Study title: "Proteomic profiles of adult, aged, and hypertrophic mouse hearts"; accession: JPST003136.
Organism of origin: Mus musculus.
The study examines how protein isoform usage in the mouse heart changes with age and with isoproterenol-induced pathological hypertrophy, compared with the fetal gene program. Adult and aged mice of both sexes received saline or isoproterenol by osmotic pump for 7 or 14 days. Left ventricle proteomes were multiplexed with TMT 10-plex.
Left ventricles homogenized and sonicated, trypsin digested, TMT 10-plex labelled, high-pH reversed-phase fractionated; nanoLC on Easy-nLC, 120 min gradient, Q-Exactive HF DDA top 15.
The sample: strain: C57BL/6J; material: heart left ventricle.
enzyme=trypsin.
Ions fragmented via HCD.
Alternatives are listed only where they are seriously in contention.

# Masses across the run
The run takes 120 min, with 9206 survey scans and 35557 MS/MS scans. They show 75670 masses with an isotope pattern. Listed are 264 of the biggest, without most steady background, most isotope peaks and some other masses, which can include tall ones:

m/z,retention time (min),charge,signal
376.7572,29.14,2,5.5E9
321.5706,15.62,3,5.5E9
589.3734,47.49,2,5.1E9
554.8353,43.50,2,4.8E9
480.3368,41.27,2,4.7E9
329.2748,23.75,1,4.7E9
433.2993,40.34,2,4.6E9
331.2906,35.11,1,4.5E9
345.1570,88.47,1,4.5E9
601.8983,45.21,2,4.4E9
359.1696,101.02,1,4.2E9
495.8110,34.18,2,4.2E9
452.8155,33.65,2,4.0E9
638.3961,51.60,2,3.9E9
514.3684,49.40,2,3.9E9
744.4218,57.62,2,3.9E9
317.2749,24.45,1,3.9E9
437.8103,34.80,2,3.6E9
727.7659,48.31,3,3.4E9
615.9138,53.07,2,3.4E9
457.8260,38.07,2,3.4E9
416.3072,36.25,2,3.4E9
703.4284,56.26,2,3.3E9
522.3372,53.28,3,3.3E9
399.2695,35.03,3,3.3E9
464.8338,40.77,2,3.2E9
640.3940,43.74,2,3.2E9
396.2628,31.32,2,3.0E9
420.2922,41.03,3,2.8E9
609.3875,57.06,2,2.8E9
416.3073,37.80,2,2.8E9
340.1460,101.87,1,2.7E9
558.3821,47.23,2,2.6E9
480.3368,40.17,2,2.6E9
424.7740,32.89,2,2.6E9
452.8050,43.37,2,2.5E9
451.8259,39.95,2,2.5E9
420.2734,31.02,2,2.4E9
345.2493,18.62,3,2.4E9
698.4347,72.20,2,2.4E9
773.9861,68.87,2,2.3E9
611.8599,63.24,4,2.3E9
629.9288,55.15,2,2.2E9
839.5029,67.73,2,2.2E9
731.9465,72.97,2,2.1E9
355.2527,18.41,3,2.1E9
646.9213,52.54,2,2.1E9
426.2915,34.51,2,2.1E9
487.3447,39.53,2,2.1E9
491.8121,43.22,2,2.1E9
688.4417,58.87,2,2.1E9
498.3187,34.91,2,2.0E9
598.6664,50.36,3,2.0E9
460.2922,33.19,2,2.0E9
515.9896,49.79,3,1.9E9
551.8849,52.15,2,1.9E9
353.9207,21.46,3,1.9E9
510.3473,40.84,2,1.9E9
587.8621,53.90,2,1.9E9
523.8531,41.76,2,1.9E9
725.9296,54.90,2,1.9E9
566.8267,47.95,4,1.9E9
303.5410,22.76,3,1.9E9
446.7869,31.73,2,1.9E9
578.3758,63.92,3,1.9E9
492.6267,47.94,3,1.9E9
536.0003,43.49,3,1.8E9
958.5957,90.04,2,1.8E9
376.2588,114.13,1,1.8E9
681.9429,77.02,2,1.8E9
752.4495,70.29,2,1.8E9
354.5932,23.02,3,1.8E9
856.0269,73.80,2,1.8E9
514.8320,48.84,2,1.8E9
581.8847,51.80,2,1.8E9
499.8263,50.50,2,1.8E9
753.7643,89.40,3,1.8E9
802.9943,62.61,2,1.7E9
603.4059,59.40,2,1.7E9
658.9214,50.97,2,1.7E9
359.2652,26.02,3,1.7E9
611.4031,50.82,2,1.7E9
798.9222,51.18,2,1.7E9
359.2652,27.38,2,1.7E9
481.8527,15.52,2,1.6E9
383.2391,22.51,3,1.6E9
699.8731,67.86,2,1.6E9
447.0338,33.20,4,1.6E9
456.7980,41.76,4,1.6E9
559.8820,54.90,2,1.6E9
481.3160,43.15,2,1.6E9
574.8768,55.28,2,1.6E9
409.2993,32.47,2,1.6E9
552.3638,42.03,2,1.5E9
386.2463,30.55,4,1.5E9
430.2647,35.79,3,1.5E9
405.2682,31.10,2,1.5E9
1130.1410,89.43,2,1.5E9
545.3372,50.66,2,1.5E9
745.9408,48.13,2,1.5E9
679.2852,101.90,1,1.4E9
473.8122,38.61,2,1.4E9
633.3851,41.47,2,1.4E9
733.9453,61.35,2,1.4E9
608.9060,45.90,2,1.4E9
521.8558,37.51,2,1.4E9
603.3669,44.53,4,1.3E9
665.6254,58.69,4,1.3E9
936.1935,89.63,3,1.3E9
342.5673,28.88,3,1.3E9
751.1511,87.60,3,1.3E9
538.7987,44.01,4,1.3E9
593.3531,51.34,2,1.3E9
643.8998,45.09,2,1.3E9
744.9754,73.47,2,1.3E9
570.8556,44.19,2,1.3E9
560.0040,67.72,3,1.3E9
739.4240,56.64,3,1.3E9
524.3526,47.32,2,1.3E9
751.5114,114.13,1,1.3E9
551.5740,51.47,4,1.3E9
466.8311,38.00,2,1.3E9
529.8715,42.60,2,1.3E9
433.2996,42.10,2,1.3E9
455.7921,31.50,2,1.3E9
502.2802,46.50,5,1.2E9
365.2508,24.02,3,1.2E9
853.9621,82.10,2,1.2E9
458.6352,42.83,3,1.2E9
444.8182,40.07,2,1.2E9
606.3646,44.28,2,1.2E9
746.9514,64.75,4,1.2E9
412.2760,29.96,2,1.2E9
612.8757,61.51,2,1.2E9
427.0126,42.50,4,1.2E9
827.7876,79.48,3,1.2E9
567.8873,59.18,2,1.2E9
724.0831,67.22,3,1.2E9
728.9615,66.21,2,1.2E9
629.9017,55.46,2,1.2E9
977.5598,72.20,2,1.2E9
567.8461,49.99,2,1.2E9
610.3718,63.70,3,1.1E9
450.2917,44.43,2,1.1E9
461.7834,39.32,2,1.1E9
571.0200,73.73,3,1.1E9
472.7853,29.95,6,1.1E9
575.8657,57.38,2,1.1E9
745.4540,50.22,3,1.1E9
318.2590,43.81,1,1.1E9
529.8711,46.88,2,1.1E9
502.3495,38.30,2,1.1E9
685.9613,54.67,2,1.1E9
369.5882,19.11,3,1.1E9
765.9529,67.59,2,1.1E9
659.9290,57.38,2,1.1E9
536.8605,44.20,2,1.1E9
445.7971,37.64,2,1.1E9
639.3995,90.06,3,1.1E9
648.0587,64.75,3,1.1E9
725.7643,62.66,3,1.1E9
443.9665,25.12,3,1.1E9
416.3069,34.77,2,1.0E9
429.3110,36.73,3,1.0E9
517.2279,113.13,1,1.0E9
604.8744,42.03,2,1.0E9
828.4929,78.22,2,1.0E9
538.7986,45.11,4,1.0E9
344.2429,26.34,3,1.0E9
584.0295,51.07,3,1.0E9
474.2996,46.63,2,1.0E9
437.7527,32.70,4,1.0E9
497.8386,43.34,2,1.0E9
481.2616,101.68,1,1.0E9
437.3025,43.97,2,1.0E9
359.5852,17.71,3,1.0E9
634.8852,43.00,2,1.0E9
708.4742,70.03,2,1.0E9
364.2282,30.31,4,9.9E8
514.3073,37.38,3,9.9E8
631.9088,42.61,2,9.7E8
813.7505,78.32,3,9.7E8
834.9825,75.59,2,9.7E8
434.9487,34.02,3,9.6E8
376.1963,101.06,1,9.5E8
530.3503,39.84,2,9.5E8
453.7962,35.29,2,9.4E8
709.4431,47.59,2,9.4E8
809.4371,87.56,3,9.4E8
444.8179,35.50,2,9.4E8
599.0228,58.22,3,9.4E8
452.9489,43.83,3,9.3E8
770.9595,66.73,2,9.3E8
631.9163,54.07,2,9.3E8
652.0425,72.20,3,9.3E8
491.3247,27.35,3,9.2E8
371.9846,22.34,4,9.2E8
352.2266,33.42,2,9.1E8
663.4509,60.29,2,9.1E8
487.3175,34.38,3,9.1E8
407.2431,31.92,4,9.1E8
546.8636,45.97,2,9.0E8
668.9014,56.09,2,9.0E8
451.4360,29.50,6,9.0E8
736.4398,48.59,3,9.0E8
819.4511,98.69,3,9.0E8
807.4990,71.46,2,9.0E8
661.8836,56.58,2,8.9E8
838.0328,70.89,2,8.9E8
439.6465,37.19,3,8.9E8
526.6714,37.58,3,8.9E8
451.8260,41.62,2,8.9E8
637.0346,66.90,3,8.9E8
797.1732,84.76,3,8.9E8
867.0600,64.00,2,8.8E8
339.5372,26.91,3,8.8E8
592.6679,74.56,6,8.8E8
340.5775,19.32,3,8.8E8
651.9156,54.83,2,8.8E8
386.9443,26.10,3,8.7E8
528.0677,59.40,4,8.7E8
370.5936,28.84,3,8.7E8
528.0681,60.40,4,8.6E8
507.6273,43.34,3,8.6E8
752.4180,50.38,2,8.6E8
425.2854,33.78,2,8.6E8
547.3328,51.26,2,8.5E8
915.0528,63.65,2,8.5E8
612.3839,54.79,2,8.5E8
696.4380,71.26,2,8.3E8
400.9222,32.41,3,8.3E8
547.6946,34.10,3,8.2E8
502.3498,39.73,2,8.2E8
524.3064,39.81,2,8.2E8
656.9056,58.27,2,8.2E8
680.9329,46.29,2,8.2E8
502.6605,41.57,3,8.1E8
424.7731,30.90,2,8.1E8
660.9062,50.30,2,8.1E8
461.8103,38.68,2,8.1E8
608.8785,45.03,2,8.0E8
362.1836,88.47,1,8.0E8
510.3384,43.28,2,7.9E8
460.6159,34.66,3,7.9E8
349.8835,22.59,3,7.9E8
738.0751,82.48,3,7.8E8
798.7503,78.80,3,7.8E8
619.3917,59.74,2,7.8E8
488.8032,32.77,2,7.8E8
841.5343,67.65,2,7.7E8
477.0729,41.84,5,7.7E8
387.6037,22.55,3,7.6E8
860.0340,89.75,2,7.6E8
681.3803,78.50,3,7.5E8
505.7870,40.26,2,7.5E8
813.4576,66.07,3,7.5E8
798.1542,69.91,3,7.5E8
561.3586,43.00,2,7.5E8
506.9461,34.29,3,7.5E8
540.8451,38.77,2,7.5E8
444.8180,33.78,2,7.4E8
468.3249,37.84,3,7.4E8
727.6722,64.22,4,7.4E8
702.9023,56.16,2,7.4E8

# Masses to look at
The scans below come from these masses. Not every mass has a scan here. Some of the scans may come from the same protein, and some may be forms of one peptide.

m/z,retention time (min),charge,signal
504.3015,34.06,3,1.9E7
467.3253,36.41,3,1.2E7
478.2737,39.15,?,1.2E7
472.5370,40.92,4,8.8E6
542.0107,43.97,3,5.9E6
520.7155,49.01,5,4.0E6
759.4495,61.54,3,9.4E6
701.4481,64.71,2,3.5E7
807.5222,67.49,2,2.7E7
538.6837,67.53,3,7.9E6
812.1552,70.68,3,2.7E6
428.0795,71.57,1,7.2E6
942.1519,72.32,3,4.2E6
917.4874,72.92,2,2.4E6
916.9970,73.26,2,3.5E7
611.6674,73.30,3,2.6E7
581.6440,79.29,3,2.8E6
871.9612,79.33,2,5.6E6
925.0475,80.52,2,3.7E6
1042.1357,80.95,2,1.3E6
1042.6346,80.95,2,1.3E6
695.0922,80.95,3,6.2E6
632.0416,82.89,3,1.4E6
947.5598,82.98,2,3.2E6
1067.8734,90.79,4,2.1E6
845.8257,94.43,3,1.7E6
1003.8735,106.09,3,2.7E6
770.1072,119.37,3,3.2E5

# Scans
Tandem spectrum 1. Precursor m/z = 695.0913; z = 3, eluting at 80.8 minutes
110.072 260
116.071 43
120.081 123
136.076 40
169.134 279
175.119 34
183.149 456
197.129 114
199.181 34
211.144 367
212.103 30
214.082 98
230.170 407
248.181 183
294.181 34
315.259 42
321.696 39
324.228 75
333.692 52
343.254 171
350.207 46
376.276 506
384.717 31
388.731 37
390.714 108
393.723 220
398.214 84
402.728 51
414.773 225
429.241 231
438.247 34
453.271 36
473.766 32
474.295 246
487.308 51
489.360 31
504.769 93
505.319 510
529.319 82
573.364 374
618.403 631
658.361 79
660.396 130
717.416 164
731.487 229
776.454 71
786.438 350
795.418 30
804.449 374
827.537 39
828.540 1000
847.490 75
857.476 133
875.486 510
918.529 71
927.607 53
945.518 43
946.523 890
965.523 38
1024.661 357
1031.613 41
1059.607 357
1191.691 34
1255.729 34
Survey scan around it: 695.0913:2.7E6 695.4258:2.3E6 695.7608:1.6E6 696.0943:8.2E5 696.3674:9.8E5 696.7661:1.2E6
Best candidate: [TMT6plex]-LMVSGSAALPVPLLEK[TMT6plex]
Chance of being right: 99%
From: Malonate--CoA ligase ACSF3, mitochondrial (Acsf3, Q3URE1)
Annotated peaks: {"169.134": "int(PV-CO)", "183.149": "int(LP-CO)", "197.129": "int(PV)", "211.144": "int(LP)", "230.170": "intact tag", "294.181": "int(PVP)", "315.259": "a1", "324.228": "int(PLL)", "343.254": "b1", "376.276": "y1", "414.773": "y5^2+", "453.271": "int(PLLE)", "474.295": "b2", "487.308": "y2-H2O", "505.319": "y2", "573.364": "b3", "618.403": "y3", "660.396": "b4", "717.416": "b5", "731.487": "y4", "776.454": "a6", "786.438": "b6-H2O", "804.449": "b6", "828.540": "y5", "847.490": "a7", "857.476": "b7-H2O", "875.486": "b7", "918.529": "a8", "927.607": "y6", "946.523": "b8", "1024.661": "y7", "1031.613": "a9", "1059.607": "b9", "1255.729": "b11"}

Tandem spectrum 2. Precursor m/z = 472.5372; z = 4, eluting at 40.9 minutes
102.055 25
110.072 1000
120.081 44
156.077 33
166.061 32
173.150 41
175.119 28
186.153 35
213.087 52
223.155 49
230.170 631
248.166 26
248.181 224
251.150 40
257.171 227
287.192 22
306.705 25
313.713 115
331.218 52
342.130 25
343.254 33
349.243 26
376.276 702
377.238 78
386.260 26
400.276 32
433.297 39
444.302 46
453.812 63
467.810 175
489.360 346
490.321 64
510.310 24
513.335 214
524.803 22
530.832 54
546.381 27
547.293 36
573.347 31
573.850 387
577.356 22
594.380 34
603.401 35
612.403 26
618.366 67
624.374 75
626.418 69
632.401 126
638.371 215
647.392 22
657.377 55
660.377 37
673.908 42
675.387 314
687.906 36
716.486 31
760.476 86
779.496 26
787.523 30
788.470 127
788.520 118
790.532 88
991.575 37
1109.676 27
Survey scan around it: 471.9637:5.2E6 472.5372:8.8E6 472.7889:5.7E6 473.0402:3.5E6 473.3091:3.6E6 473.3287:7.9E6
Best candidate: [TMT6plex]-FISK[TMT6plex]PN[Deamidated]EVHK[TMT6plex]
Chance of being right: 95%
From: Immunoglobulin heavy constant mu (Ighm, P01872)
Annotated peaks: {"102.055": "imm E", "110.072": "imm H", "120.081": "imm F", "213.087": "int(PN[Deamidated])", "230.170": "intact tag", "257.171": "y2^2+", "306.705": "y3^2+", "342.130": "int(PN[Deamidated]E)", "349.243": "a1", "376.276": "y1", "377.238": "b1", "467.810": "b4^2+", "490.321": "b2", "513.335": "y2", "573.850": "b6^2+", "577.356": "b3", "612.403": "y3", "638.371": "b7^2+", "657.377": "int(SK[TMT6plex]PN[Deamidated])", "687.906": "b8^2+"}

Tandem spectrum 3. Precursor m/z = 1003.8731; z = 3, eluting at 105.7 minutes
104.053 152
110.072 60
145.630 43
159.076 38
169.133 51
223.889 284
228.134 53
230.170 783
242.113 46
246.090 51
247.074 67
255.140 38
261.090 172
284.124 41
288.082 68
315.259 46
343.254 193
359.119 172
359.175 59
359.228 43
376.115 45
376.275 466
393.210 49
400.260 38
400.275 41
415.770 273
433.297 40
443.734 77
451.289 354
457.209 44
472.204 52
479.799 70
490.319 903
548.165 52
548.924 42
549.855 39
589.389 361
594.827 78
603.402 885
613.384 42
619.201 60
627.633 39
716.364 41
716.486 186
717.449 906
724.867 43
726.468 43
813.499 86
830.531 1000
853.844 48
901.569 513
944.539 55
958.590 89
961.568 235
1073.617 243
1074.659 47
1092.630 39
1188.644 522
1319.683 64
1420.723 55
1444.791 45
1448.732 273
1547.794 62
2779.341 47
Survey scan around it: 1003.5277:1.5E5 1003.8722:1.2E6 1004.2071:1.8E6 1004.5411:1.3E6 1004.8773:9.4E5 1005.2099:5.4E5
Best candidate: [TMT6plex]-LFVQLAGDDMEVSATELMNILNK[TMT6plex]
Chance of being right: 99%
From: Calpain small subunit 1 (Capns1, O88456)
Annotated peaks: {"104.053": "imm M", "159.076": "int(SA)", "228.134": "int(VQ)", "230.170": "intact tag", "246.090": "int(MN)", "247.074": "int(DM)", "261.090": "int(ME)", "288.082": "int(GDD)", "315.259": "a1", "343.254": "b1", "359.119": "int(AGDD)", "359.175": "int(LMN)", "376.115": "int(DME)", "376.275": "y1", "415.770": "y5^2+", "490.319": "b2", "589.389": "b3", "603.402": "y3", "716.486": "y4", "717.449": "b4", "813.499": "b5-NH3", "830.531": "b5", "901.569": "b6", "944.539": "y6-NH3", "958.590": "b7", "961.568": "y6", "1073.617": "b8", "1074.659": "y7", "1188.644": "b9", "1319.683": "b10", "1420.723": "a11", "1444.791": "y11-H2O", "1448.732": "b11", "1547.794": "b12"}

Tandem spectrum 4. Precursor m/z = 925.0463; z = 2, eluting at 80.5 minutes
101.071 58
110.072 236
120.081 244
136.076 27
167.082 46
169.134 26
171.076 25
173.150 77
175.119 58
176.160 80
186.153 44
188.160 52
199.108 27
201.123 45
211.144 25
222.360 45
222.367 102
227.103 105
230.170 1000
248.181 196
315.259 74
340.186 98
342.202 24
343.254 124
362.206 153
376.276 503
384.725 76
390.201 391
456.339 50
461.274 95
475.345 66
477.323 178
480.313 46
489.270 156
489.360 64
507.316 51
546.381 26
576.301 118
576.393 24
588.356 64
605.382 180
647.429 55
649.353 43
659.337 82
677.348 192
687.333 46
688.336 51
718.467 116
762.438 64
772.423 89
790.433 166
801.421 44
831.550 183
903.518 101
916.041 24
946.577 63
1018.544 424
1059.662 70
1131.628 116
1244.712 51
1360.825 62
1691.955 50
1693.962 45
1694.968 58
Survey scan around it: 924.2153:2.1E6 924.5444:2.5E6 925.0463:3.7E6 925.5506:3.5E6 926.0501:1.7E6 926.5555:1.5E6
Best candidate: [TMT6plex]-C[Carbamidomethyl]VSTLLDLIQTK[TMT6plex]
Chance of being right: 99%
From: AP-1 complex subunit beta-1 (Ap1b1, O35643) (or a close relative)
Annotated peaks: {"101.071": "imm Q", "230.170": "intact tag", "342.202": "int(LLD)", "362.206": "a1", "376.276": "y1", "390.201": "b1", "461.274": "a2", "477.323": "y2", "489.270": "b2", "576.301": "b3", "588.356": "y3-NH3", "605.382": "y3", "649.353": "a4", "659.337": "b4-H2O", "677.348": "b4", "718.467": "y4", "762.438": "a5", "772.423": "b5-H2O", "790.433": "b5", "831.550": "y5", "903.518": "b6", "916.041": "precursor-H2O^2+", "946.577": "y6", "1018.544": "b7", "1059.662": "y7", "1131.628": "b8", "1244.712": "b9", "1360.825": "y10"}

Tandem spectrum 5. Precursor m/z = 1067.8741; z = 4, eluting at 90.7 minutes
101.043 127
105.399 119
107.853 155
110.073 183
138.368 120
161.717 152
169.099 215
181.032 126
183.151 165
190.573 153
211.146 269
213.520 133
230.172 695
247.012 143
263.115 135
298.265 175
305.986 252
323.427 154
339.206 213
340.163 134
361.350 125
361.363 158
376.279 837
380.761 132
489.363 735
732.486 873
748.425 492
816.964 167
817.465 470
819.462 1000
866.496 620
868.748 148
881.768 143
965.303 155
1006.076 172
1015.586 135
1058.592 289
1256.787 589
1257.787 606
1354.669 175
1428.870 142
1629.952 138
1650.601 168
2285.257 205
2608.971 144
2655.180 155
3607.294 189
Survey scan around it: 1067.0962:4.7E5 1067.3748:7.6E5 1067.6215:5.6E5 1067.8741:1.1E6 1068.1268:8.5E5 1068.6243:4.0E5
Best candidate: [TMT6plex]-NSFGLAPAAPLQVHVPLSPNQTVEISLPLNTVGSVLK[TMT6plex] via the M+2 peak
Chance of being right: 80%
Other possibilities: [TMT6plex]-NSFGLAPAAPLQVHVPLSPN[Deamidated]QTVEISLPLNTVGSVLK[TMT6plex] via the M+1 peak [5%]
Deamidation and a 13C precursor both add about 1 Da.
From: AP-1 complex subunit beta-1 (Ap1b1, O35643)
Annotated peaks under the best match: {"110.073": "imm H", "169.099": "int(AP)", "183.151": "int(PL-CO)", "211.146": "int(PL)", "230.172": "intact tag", "339.206": "int(PLQ)", "340.163": "int(PNQ)", "376.279": "y1", "489.363": "y2", "732.486": "y5", "748.425": "b5", "816.964": "b14^2+", "817.465": "b14^2+ isotope", "819.462": "b6", "866.496": "b15^2+", "1006.076": "b18-H2O^2+", "1058.592": "b9", "1256.787": "y10", "1257.787": "y10 isotope"}

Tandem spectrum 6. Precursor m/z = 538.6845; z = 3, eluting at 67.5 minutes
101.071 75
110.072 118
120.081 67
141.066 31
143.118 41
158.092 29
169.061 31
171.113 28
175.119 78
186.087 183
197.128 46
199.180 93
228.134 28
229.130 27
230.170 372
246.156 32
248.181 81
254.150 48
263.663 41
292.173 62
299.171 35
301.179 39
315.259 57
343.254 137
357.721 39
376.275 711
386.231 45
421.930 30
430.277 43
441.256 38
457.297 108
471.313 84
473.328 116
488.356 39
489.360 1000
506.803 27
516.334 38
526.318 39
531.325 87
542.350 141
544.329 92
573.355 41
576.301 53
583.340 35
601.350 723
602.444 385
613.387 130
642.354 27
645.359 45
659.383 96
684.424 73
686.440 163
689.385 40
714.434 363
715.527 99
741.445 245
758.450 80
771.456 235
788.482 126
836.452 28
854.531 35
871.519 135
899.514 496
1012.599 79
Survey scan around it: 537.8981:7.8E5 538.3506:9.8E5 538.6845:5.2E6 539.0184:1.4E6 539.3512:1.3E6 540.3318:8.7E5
Best candidate: [TMT6plex]-LNSGLGQLILK[TMT6plex]
Chance of being right: 99%
From: Actin-binding LIM protein 1 (Ablim1, Q8K4G5)
Annotated peaks: {"101.071": "imm Q", "143.118": "int(GL-CO)", "158.092": "int(GQ-CO)", "171.113": "int(GL)", "186.087": "int(GQ)", "228.134": "int(GLG)", "230.170": "intact tag", "299.171": "int(LGQ)", "315.259": "a1", "343.254": "b1", "376.275": "y1", "457.297": "b2", "489.360": "y2", "516.334": "a3", "526.318": "b3-H2O", "544.329": "b3", "573.355": "a4", "583.340": "b4-H2O", "601.350": "b4", "602.444": "y3", "686.440": "a5", "714.434": "b5", "715.527": "y4", "771.456": "b6", "871.519": "a7", "899.514": "b7", "1012.599": "b8"}

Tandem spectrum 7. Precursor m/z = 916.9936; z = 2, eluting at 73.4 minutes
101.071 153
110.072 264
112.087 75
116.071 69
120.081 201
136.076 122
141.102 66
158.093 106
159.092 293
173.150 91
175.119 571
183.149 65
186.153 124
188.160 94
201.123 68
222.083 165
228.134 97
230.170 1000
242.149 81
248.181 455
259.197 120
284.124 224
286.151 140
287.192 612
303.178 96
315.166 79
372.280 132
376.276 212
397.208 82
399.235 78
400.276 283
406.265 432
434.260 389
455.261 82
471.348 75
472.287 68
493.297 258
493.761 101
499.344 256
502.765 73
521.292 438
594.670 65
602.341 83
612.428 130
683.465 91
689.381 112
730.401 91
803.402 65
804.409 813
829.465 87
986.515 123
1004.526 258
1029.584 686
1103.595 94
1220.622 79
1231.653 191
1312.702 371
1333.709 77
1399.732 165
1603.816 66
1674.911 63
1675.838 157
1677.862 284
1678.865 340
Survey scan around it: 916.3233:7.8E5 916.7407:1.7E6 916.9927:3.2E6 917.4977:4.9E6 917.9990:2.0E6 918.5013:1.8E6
Best candidate: [TMT6plex]-GFSPADISVQWLQR
Chance of being right: 99%
From: Immunoglobulin heavy constant mu (Ighm, P01872)
Annotated peaks: {"101.071": "imm Q", "112.087": "imm R-NH3", "120.081": "imm F", "158.093": "y1-NH3", "159.092": "imm W", "175.119": "y1", "201.123": "int(IS)", "228.134": "int(VQ)", "230.170": "intact tag", "242.149": "int(LQ)", "259.197": "a1", "284.124": "int(PAD)", "286.151": "y2-NH3", "287.192": "b1", "303.178": "y2", "315.166": "int(SVQ)", "397.208": "int(PADI)", "399.235": "y3-NH3", "406.265": "a2", "434.260": "b2", "493.297": "a3", "521.292": "b3", "602.341": "y4", "689.381": "b5", "730.401": "y5", "804.409": "b6", "829.465": "y6", "986.515": "b8-H2O", "1004.526": "b8", "1029.584": "y8", "1103.595": "b9", "1231.653": "b10", "1312.702": "y11", "1399.732": "y12"}

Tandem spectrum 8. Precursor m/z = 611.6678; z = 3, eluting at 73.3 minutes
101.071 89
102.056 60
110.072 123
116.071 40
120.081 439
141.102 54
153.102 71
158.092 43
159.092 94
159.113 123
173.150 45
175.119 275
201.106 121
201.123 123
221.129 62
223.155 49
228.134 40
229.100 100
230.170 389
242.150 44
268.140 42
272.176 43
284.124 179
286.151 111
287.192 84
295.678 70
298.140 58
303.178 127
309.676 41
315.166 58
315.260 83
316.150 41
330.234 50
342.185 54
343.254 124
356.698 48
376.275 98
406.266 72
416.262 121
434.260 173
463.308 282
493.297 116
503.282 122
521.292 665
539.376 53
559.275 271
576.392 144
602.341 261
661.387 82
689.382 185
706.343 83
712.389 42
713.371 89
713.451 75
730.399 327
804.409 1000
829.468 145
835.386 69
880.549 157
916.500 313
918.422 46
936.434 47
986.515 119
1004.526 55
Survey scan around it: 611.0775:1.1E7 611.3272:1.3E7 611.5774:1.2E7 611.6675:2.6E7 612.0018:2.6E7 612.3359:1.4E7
The same neutral mass as scan 7, in a different charge state and at about the same time. Recurring here: that scan's b5, b6, b8, y1, y2, y4, y5 and y6.
Best candidate: [TMT6plex]-GFSPADISVQWLQR
Chance of being right: 99%
From: Immunoglobulin heavy constant mu (Ighm, P01872)
Annotated peaks: {"101.071": "imm Q", "120.081": "imm F", "158.092": "y1-NH3", "159.092": "imm W", "175.119": "y1", "201.123": "int(IS)", "228.134": "int(VQ)", "230.170": "intact tag", "242.150": "int(LQ)", "284.124": "int(PAD)", "286.151": "y2-NH3", "287.192": "b1", "298.140": "int(DIS-H2O)", "303.178": "y2", "315.166": "int(SVQ)", "316.150": "int(DIS)", "406.266": "a2", "416.262": "y3", "434.260": "b2", "493.297": "a3", "503.282": "b3-H2O", "521.292": "b3", "602.341": "y4", "661.387": "a5", "689.382": "b5", "713.371": "y5-NH3", "730.399": "y5", "804.409": "b6", "829.468": "y6", "916.500": "y7", "986.515": "b8-H2O", "1004.526": "b8"}

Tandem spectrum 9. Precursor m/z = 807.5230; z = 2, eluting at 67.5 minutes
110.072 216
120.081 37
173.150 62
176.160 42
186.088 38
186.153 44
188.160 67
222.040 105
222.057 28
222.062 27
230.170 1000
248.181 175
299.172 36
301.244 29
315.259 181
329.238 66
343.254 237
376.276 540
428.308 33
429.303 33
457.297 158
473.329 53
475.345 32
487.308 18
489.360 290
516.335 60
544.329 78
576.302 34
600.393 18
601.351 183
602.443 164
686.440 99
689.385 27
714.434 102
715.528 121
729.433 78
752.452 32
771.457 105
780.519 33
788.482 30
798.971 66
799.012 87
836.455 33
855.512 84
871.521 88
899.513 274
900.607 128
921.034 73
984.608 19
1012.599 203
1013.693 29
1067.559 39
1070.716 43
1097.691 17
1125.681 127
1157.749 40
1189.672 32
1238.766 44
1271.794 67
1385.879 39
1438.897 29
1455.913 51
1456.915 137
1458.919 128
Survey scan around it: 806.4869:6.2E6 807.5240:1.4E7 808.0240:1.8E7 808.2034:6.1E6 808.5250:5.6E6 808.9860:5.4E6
The same neutral mass as scan 6, in a different charge state and at about the same time. The peaks in common include that scan's b5, b6, b7, b8, y1, y2, y3 and y4.
Best candidate: [TMT6plex]-LNSGLGQLILK[TMT6plex]
Chance of being right: 99%
From: Actin-binding LIM protein 1 (Ablim1, Q8K4G5)
Annotated peaks: {"186.088": "int(GQ)", "230.170": "intact tag", "299.172": "int(LGQ)", "315.259": "a1", "343.254": "b1", "376.276": "y1", "429.303": "a2", "457.297": "b2", "489.360": "y2", "516.335": "a3", "544.329": "b3", "601.351": "b4", "602.443": "y3", "686.440": "a5", "714.434": "b5", "715.528": "y4", "771.457": "b6", "799.012": "precursor-NH3^2+", "871.521": "a7", "899.513": "b7", "900.607": "y6", "984.608": "a8", "1012.599": "b8", "1013.693": "y7", "1070.716": "y8", "1097.691": "a9", "1125.681": "b9", "1157.749": "y9", "1238.766": "b10", "1271.794": "y10"}

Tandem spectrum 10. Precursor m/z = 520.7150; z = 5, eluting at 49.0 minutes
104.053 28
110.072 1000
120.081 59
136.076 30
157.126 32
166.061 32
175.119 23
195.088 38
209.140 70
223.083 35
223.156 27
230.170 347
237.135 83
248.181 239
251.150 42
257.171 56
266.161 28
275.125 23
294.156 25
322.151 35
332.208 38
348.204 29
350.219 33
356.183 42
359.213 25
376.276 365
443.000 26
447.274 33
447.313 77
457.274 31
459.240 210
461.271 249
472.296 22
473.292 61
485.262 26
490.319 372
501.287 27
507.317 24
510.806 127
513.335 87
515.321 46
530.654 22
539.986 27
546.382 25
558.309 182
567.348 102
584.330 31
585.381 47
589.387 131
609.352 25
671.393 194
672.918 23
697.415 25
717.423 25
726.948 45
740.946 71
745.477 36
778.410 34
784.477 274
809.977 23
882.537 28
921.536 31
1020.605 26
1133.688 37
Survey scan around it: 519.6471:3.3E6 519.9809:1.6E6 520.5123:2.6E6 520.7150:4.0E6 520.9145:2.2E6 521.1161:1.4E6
Best candidate: [TMT6plex]-NDVILHVLPLHHVHGVVNK[TMT6plex] via the M+1 peak
Chance of being right: 99%
From: Malonate--CoA ligase ACSF3, mitochondrial (Acsf3, Q3URE1)
Annotated peaks: {"110.072": "imm H", "195.088": "int(HG)", "209.140": "int(HV-CO)", "223.156": "int(LH-CO)", "230.170": "intact tag", "237.135": "int(HV)", "251.150": "int(LH)", "275.125": "int(HH)", "294.156": "int(VHG)", "348.204": "int(PLH)", "350.219": "int(LHV)", "376.276": "y1", "447.274": "int(HVLP)", "459.240": "b2", "461.271": "b6^2+", "473.292": "y2-NH3", "485.262": "int(PLHH)", "490.319": "y2", "510.806": "b7^2+", "539.986": "b12^3+", "558.309": "b3", "567.348": "b8^2+", "584.330": "int(PLHHV)", "589.387": "y3", "671.393": "b4", "740.946": "b11^2+", "745.477": "y5", "784.477": "b5", "882.537": "y6", "921.536": "b6", "1020.605": "b7", "1133.688": "b8"}

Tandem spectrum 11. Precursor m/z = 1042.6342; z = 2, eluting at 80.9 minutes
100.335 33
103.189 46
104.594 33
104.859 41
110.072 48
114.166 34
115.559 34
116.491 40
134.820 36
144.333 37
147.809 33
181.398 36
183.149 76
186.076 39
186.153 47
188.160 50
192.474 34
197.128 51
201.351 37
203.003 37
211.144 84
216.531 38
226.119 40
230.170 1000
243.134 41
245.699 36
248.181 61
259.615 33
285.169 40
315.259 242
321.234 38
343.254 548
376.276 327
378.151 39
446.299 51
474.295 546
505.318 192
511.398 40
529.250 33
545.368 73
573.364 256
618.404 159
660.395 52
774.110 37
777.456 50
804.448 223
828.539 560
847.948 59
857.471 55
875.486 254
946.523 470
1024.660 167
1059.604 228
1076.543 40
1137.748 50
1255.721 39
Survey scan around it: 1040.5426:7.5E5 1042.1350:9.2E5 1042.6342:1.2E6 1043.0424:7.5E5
Best candidate: [TMT6plex]-LMVSGSAALPVPLLEK[TMT6plex] via the M+1 peak
Chance of being right: 99%
From: Malonate--CoA ligase ACSF3, mitochondrial (Acsf3, Q3URE1)
Annotated peaks: {"183.149": "int(LP-CO)", "197.128": "int(PV)", "211.144": "int(LP)", "230.170": "intact tag", "243.134": "int(LE)", "315.259": "a1", "343.254": "b1", "376.276": "y1", "446.299": "a2", "474.295": "b2", "505.318": "y2", "545.368": "a3", "573.364": "b3", "618.404": "y3", "660.395": "b4", "804.448": "b6", "828.539": "y5", "857.471": "b7-H2O", "875.486": "b7", "946.523": "b8", "1024.660": "y7", "1059.604": "b9", "1137.748": "y8", "1255.721": "b11"}

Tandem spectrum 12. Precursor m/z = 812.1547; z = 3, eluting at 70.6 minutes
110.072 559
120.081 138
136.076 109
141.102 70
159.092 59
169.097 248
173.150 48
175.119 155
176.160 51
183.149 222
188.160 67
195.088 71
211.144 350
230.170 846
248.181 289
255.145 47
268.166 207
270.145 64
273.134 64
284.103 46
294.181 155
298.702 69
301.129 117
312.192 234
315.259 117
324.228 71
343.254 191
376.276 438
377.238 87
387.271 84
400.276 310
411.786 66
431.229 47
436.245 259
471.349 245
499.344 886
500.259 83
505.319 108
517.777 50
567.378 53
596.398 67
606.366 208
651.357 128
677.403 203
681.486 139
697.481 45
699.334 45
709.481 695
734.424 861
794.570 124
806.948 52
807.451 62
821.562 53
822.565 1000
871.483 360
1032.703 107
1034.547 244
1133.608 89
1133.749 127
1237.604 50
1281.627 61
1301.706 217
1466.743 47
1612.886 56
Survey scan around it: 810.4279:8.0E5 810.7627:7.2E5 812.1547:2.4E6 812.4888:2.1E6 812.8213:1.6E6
Best candidate: [TMT6plex]-LGVPLLPLTPAVYHGATEK[TMT6plex]
Chance of being right: 99%
From: Malonate--CoA ligase ACSF3, mitochondrial (Acsf3, Q3URE1)
Annotated peaks: {"110.072": "imm H", "136.076": "imm Y", "141.102": "int(PA-CO)", "169.097": "int(PA)", "183.149": "int(PL-CO)", "195.088": "int(HG)", "211.144": "int(PL)", "230.170": "intact tag", "268.166": "int(PAV)", "270.145": "int(TPA)", "273.134": "int(YH-CO)", "294.181": "int(PLT-H2O)", "301.129": "int(YH)", "312.192": "int(PLT)", "315.259": "a1", "324.228": "int(PLL)", "343.254": "b1", "376.276": "y1", "400.276": "b2", "431.229": "int(PAVY)", "436.245": "y6^2+", "471.349": "a3", "499.344": "b3", "505.319": "y2", "517.777": "y7^2+", "596.398": "b4", "606.366": "y3", "651.357": "y10^2+", "677.403": "y4", "681.486": "a5", "709.481": "b5", "734.424": "y5", "794.570": "a6", "806.948": "y13^2+", "807.451": "y13^2+ isotope", "822.565": "b6", "871.483": "y6", "1032.703": "b8", "1034.547": "y7", "1133.608": "y8", "1133.749": "b9", "1301.706": "y10", "1612.886": "y13"}

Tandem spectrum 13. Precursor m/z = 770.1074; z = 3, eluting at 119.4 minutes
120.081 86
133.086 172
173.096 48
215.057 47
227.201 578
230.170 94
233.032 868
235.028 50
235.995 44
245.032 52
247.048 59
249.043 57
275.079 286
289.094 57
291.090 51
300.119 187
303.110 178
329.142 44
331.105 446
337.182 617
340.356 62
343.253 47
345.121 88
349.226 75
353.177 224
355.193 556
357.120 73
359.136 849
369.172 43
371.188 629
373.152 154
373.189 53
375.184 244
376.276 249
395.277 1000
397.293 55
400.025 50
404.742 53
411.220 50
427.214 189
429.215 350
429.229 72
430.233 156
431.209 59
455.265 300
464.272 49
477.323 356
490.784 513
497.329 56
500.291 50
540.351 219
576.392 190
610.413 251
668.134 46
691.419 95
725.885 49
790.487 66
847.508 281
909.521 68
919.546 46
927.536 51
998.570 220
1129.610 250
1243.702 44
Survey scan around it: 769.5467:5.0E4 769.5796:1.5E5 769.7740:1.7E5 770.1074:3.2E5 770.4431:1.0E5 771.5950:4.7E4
Best candidate: none found

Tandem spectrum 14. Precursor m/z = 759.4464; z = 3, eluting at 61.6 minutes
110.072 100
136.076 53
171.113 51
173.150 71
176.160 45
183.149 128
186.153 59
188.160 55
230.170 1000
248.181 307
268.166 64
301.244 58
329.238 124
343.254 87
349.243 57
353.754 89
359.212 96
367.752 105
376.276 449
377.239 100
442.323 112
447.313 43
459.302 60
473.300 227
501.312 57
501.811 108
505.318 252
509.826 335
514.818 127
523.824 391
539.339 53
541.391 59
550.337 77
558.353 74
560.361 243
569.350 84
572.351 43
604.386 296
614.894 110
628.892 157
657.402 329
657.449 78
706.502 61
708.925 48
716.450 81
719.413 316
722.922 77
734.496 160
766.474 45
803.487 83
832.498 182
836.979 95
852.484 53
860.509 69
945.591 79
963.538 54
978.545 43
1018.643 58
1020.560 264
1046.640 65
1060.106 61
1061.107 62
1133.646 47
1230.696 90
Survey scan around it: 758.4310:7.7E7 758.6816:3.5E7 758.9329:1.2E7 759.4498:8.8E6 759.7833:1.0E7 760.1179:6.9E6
Best candidate: [TMT6plex]-FK[TMT6plex]PNTPIGMLDVEK[TMT6plex]
Chance of being right: 99%
From: Cordon-bleu protein-like 1 (Cobll1, Q3UMF0)
Annotated peaks: {"171.113": "int(IG)", "230.170": "intact tag", "268.166": "int(PIG)", "349.243": "a1", "367.752": "b2^2+", "376.276": "y1", "377.239": "b1", "473.300": "b4^2+", "505.318": "y2", "514.818": "b5-H2O^2+", "523.824": "b5^2+", "572.351": "b6^2+", "604.386": "y3", "628.892": "b7^2+", "657.402": "b8^2+", "706.502": "a2", "719.413": "y4", "722.922": "b9^2+", "734.496": "b2", "832.498": "y5", "836.979": "b11^2+", "945.591": "b4", "963.538": "y6", "1018.643": "a5", "1020.560": "y7", "1046.640": "b5", "1133.646": "y8", "1230.696": "y9"}

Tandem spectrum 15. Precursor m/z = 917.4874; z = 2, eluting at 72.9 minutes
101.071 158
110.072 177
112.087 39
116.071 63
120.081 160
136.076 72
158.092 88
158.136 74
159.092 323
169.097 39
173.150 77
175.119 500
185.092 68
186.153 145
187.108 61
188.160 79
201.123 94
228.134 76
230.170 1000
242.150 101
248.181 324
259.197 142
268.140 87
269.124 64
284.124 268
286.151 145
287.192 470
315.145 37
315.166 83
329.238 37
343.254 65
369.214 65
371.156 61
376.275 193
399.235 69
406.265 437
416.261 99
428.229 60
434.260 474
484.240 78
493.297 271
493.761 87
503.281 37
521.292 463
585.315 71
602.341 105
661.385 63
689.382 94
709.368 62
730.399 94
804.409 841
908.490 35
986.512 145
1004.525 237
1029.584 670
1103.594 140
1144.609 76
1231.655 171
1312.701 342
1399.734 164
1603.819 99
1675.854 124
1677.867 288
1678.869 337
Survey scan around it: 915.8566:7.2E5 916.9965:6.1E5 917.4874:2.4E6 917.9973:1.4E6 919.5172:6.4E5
Best candidate: [TMT6plex]-GFSPADISVQWLQR via the M+1 peak
Chance of being right: 90%
From: Immunoglobulin heavy constant mu (Ighm, P01872)
Annotated peaks: {"101.071": "imm Q", "112.087": "imm R-NH3", "120.081": "imm F", "158.092": "y1-NH3", "159.092": "imm W", "169.097": "int(PA)", "175.119": "y1", "185.092": "int(SP)", "187.108": "int(SV)", "201.123": "int(IS)", "228.134": "int(VQ)", "230.170": "intact tag", "242.150": "int(LQ)", "259.197": "a1", "284.124": "int(PAD)", "286.151": "y2-NH3", "287.192": "b1", "315.145": "int(QW)", "315.166": "int(SVQ)", "371.156": "int(SPAD)", "399.235": "y3-NH3", "406.265": "a2", "416.261": "y3", "428.229": "int(QWL)", "434.260": "b2", "484.240": "int(PADIS)", "493.297": "a3", "503.281": "b3-H2O", "521.292": "b3", "585.315": "y4-NH3", "602.341": "y4", "661.385": "a5", "689.382": "b5", "730.399": "y5", "804.409": "b6", "908.490": "precursor-NH3^2+", "986.512": "b8-H2O", "1004.525": "b8", "1029.584": "y8", "1103.594": "b9", "1144.609": "y9", "1231.655": "b10", "1312.701": "y11", "1399.734": "y12"}

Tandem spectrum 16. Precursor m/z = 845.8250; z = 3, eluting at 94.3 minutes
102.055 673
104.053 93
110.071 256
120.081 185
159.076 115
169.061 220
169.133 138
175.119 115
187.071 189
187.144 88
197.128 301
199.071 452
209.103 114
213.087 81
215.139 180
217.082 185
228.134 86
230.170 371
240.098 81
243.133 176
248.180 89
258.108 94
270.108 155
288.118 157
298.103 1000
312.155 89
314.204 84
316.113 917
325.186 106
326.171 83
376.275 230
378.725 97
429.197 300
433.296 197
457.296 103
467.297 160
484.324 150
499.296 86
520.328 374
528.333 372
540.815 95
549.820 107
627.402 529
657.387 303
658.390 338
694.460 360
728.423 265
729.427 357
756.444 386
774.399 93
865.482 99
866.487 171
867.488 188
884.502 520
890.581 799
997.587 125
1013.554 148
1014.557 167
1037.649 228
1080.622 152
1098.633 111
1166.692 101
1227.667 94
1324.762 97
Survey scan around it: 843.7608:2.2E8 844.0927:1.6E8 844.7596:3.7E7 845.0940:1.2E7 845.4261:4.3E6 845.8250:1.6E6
Best candidate: [TMT6plex]-NLAVEQLTLSAEFPVPLPVLR
Chance of being right: 90%
From: Large ribosomal subunit protein mL44 (Mrpl44, Q9CY73)
Annotated peaks: {"102.055": "imm E", "120.081": "imm F", "175.119": "y1", "230.170": "intact tag", "270.108": "int(SAE-H2O)", "288.118": "int(SAE)", "457.296": "b2", "467.297": "y4-NH3", "484.324": "y4", "528.333": "b3", "627.402": "b4", "694.460": "y6", "756.444": "b5", "866.487": "b6-H2O", "867.488": "b6-H2O isotope", "884.502": "b6", "890.581": "y8", "997.587": "b7", "1037.649": "y9", "1080.622": "b8-H2O", "1098.633": "b8", "1166.692": "y10", "1324.762": "y12"}

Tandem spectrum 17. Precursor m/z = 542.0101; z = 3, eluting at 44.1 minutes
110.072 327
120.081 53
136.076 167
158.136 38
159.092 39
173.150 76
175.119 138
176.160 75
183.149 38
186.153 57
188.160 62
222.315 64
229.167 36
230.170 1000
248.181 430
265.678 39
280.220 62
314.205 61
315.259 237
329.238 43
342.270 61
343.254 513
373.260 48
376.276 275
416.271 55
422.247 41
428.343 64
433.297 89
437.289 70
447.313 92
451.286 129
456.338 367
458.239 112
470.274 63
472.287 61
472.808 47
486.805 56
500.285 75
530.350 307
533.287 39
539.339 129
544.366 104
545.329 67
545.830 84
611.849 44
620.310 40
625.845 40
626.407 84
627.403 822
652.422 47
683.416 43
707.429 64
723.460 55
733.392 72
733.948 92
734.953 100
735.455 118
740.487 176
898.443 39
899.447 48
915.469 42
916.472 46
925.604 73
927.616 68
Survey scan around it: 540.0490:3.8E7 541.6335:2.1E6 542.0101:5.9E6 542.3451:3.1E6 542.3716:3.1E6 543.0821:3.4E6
Best candidate: [TMT6plex]-K[TMT6plex]WQAIYK[TMT6plex]
Chance of being right: 90%
From: Calpain small subunit 1 (Capns1, O88456)
Annotated peaks: {"136.076": "imm Y", "159.092": "imm W", "230.170": "intact tag", "376.276": "y1", "451.286": "b3^2+", "486.805": "b4^2+", "539.339": "y2", "652.422": "y3", "723.460": "y4"}

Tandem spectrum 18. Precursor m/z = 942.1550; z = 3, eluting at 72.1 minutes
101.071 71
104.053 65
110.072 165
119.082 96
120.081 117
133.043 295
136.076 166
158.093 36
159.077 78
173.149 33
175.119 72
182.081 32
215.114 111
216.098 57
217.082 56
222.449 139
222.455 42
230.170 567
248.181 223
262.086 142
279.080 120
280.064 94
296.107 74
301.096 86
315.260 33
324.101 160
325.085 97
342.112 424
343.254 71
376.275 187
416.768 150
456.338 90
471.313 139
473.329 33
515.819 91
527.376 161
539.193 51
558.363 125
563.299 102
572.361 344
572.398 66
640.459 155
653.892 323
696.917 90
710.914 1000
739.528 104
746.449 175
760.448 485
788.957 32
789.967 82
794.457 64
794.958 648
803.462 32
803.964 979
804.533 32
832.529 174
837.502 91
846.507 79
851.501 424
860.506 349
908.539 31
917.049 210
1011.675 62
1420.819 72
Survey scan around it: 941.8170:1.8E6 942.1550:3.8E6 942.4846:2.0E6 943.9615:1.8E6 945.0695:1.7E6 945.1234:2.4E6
Best candidate: [TMT6plex]-STGK[TMT6plex]PTLYNVSLIMSDTGGTC[Carbamidomethyl]Y via the M+1 peak
Chance of being right: 99%
From: Immunoglobulin heavy constant mu (Ighm, P01872)
Annotated peaks: {"104.053": "imm M", "133.043": "imm C(cam)", "136.076": "imm Y", "159.077": "int(TG)", "182.081": "y1", "216.098": "int(TGG)", "217.082": "int(DT)", "230.170": "intact tag", "262.086": "int(TC[Carbamidomethyl])", "324.101": "y2-H2O", "342.112": "y2", "416.768": "b4^2+", "515.819": "b6^2+", "539.193": "y5-H2O", "572.361": "b7^2+", "653.892": "b8^2+", "710.914": "b9^2+", "760.448": "b10^2+", "794.958": "b11-H2O^2+", "803.964": "b11^2+", "804.533": "a4", "832.529": "b4", "851.501": "b12-H2O^2+", "860.506": "b12^2+", "908.539": "b13-NH3^2+", "917.049": "b13^2+", "1420.819": "b9"}

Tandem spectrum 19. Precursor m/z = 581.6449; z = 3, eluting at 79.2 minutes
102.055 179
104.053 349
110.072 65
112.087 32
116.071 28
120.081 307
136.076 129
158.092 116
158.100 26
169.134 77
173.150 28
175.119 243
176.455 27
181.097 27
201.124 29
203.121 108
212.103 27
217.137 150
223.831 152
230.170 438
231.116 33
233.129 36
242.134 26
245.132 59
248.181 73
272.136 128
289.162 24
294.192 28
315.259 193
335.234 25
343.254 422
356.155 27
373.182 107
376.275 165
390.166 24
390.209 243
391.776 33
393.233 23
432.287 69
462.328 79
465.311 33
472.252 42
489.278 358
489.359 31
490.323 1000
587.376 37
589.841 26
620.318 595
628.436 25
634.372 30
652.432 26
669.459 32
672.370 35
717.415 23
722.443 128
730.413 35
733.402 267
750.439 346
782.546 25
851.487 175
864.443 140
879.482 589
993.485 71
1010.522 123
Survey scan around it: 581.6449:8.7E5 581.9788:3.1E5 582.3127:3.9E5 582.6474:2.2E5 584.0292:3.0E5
Best candidate: [TMT6plex]-IFPYEMLMVTNR
Chance of being right: 99%
From: Actin-binding LIM protein 1 (Ablim1, Q8K4G5)
Annotated peaks: {"102.055": "imm E", "104.053": "imm M", "112.087": "imm R-NH3", "120.081": "imm F", "136.076": "imm Y", "158.092": "y1-NH3", "175.119": "y1", "201.124": "int(VT)", "203.121": "int(MV-CO)", "217.137": "int(ML-CO)", "230.170": "intact tag", "231.116": "int(MV)", "245.132": "int(ML)", "272.136": "y2-NH3", "289.162": "y2", "315.259": "a1", "343.254": "b1", "373.182": "y3-NH3", "390.166": "int(PYE)", "390.209": "y3", "462.328": "a2", "472.252": "y4-NH3", "489.278": "y4", "490.323": "b2", "587.376": "b3", "620.318": "y5", "722.443": "a4", "733.402": "y6", "750.439": "b4", "851.487": "a5", "864.443": "y7", "879.482": "b5", "993.485": "y8", "1010.522": "b6"}

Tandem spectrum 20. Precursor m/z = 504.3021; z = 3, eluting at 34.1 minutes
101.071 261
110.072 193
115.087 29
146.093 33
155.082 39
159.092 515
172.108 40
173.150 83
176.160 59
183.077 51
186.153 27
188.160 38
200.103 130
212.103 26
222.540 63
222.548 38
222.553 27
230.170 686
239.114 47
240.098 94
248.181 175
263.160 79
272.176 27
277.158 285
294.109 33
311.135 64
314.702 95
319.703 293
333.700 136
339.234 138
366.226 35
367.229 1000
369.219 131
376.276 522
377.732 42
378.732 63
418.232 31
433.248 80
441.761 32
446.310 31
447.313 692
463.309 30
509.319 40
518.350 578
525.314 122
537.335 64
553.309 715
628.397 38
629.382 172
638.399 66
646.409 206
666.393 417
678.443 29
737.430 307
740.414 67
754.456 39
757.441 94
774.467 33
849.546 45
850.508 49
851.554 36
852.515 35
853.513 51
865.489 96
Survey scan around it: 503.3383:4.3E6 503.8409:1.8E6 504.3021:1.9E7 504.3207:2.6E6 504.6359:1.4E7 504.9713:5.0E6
Best candidate: [TMT6plex]-HWLAQQAAK[TMT6plex]
Chance of being right: 99%
From: Large ribosomal subunit protein bL9m (Mrpl9, Q99N94)
Annotated peaks: {"101.071": "imm Q", "110.072": "imm H", "159.092": "imm W", "172.108": "int(AQ-CO)", "200.103": "int(AQ)", "230.170": "intact tag", "277.158": "b2^2+", "333.700": "b3^2+", "339.234": "a1", "367.229": "b1", "369.219": "b4^2+", "376.276": "y1", "433.248": "b5^2+", "447.313": "y2", "518.350": "y3", "525.314": "a2", "553.309": "b2", "628.397": "y4-H2O", "629.382": "y4-NH3", "638.399": "a3", "646.409": "y4", "666.393": "b3", "737.430": "b4", "757.441": "y5-NH3", "774.467": "y5", "865.489": "b5"}

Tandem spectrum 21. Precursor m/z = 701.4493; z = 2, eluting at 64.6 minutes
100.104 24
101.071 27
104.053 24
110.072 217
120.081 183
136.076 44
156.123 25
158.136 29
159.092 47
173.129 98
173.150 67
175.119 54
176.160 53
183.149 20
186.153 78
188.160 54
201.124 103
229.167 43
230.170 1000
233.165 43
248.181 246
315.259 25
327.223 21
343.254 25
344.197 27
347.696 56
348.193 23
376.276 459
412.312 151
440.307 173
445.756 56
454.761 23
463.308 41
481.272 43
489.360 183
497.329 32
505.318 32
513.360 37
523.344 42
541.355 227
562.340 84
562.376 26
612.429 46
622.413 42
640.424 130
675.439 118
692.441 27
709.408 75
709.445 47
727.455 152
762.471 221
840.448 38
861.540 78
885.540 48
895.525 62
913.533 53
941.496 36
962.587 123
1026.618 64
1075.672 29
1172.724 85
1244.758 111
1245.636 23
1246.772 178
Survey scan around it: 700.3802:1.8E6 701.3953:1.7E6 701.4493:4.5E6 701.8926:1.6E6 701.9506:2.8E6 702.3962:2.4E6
Best candidate: [TMT6plex]-PITVSWLK[TMT6plex]
Chance of being right: 99%
From: Immunoglobulin heavy constant mu (Ighm, P01872)
Annotated peaks: {"159.092": "imm W", "173.129": "int(TV-CO)", "201.124": "int(TV)", "230.170": "intact tag", "327.223": "b1", "376.276": "y1", "412.312": "a2", "440.307": "b2", "489.360": "y2", "513.360": "a3", "523.344": "b3-H2O", "541.355": "b3", "612.429": "a4", "622.413": "b4-H2O", "640.424": "b4", "675.439": "y3", "692.441": "precursor-H2O^2+", "709.445": "b5-H2O", "727.455": "b5", "762.471": "y4", "861.540": "y5", "885.540": "a6", "895.525": "b6-H2O", "913.533": "b6", "962.587": "y6", "1026.618": "b7", "1075.672": "y7"}

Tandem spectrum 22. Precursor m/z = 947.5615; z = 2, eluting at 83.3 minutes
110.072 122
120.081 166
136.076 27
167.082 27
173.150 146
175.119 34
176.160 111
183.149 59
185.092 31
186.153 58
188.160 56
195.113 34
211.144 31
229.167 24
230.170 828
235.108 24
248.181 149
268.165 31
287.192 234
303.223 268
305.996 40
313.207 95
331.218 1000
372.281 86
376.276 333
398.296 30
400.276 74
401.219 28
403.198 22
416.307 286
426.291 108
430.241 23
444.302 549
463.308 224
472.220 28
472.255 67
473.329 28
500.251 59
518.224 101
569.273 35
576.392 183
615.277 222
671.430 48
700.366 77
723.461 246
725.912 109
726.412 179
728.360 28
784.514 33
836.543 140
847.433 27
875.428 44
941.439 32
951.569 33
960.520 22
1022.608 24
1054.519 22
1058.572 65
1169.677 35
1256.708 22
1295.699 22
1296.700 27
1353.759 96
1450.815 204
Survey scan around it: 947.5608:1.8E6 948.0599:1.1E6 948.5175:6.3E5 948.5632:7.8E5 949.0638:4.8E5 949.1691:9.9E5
Best candidate: [TMT6plex]-TIPPSFADIFLSK[TMT6plex]
Chance of being right: 99%
From: Immunoglobulin heavy constant mu (Ighm, P01872)
Annotated peaks: {"120.081": "imm F", "167.082": "int(PS-H2O)", "183.149": "int(IP-CO)", "185.092": "int(PS)", "195.113": "int(PP)", "211.144": "int(IP)", "230.170": "intact tag", "235.108": "int(SF)", "303.223": "a1", "331.218": "b1", "376.276": "y1", "403.198": "int(PSFA)", "416.307": "a2", "426.291": "b2-H2O", "444.302": "b2", "463.308": "y2", "500.251": "int(PPSFA)", "518.224": "int(PSFAD)", "576.392": "y3", "615.277": "int(PPSFAD)", "723.461": "y4", "725.912": "y11^2+", "726.412": "y11^2+ isotope", "836.543": "y5", "951.569": "y6", "1022.608": "y7", "1058.572": "b8", "1169.677": "y8", "1256.708": "y9", "1353.759": "y10", "1450.815": "y11"}

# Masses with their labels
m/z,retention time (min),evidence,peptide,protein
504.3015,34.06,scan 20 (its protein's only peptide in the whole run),[TMT6plex]-HWLAQQAAK[TMT6plex],Mrpl9 (rests on one peptide)
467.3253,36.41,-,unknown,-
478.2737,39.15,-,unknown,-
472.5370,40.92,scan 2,[TMT6plex]-FISK[TMT6plex]PN[Deamidated]EVHK[TMT6plex],Ighm
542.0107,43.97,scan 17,[TMT6plex]-K[TMT6plex]WQAIYK[TMT6plex],Capns1
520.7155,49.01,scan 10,[TMT6plex]-NDVILHVLPLHHVHGVVNK[TMT6plex] via the M+1 peak,Acsf3
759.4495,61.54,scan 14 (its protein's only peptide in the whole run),[TMT6plex]-FK[TMT6plex]PNTPIGMLDVEK[TMT6plex],Cobll1 (rests on one peptide)
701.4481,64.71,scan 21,[TMT6plex]-PITVSWLK[TMT6plex],Ighm
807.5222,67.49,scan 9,[TMT6plex]-LNSGLGQLILK[TMT6plex],Ablim1
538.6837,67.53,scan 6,[TMT6plex]-LNSGLGQLILK[TMT6plex],Ablim1
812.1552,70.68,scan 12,[TMT6plex]-LGVPLLPLTPAVYHGATEK[TMT6plex],Acsf3
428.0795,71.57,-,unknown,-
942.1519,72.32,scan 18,[TMT6plex]-STGK[TMT6plex]PTLYNVSLIMSDTGGTC[Carbamidomethyl]Y via the M+1 peak,Ighm
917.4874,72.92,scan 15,[TMT6plex]-GFSPADISVQWLQR via the M+1 peak,Ighm
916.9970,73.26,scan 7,[TMT6plex]-GFSPADISVQWLQR,Ighm
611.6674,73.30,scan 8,[TMT6plex]-GFSPADISVQWLQR,Ighm
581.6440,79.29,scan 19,[TMT6plex]-IFPYEMLMVTNR,Ablim1
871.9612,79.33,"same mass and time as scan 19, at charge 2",[TMT6plex]-IFPYEMLMVTNR,Ablim1
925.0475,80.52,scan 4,[TMT6plex]-C[Carbamidomethyl]VSTLLDLIQTK[TMT6plex],Ap1b1 (or a close relative)
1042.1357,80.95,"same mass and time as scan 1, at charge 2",[TMT6plex]-LMVSGSAALPVPLLEK[TMT6plex],Acsf3
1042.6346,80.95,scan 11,[TMT6plex]-LMVSGSAALPVPLLEK[TMT6plex] via the M+1 peak,Acsf3
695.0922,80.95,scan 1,[TMT6plex]-LMVSGSAALPVPLLEK[TMT6plex],Acsf3
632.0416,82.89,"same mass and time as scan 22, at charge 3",[TMT6plex]-TIPPSFADIFLSK[TMT6plex],Ighm
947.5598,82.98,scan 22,[TMT6plex]-TIPPSFADIFLSK[TMT6plex],Ighm
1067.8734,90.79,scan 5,[TMT6plex]-NSFGLAPAAPLQVHVPLSPNQTVEISLPLNTVGSVLK[TMT6plex] via the M+2 peak (uncertain),Ap1b1
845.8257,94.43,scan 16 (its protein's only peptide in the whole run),[TMT6plex]-NLAVEQLTLSAEFPVPLPVLR,Mrpl44 (rests on one peptide)
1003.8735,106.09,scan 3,[TMT6plex]-LFVQLAGDDMEVSATELMNILNK[TMT6plex],Capns1
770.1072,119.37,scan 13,unknown,-

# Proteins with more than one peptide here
- Scans 1, 10, 11 and 12: 3 peptides of Malonate--CoA ligase ACSF3, mitochondrial (Acsf3, Q3URE1). These scans cover residues 163-181, 235-253 and 327-342 of its 583 residues.
- Scans 2, 7, 8, 15, 18, 21 and 22: 5 peptides of Immunoglobulin heavy constant mu (Ighm, P01872). These scans cover residues 144-151, 227-239, 318-327, 356-369 and 433-454 of its 454 residues.
- Scans 3 and 17: 2 peptides of Calpain small subunit 1 (Capns1, O88456). These scans cover residues 104-126 and 173-179 of its 268 residues.
- Scans 4 and 5: 2 peptides of AP-1 complex subunit beta-1 (Ap1b1, O35643). These scans cover residues 391-402 and 766-802 of its 943 residues. 1 of the peptides could also come from a close relative.
- Scans 6, 9 and 19: 2 peptides of Actin-binding LIM protein 1 (Ablim1, Q8K4G5). These scans cover residues 694-704 and 798-809 of its 861 residues.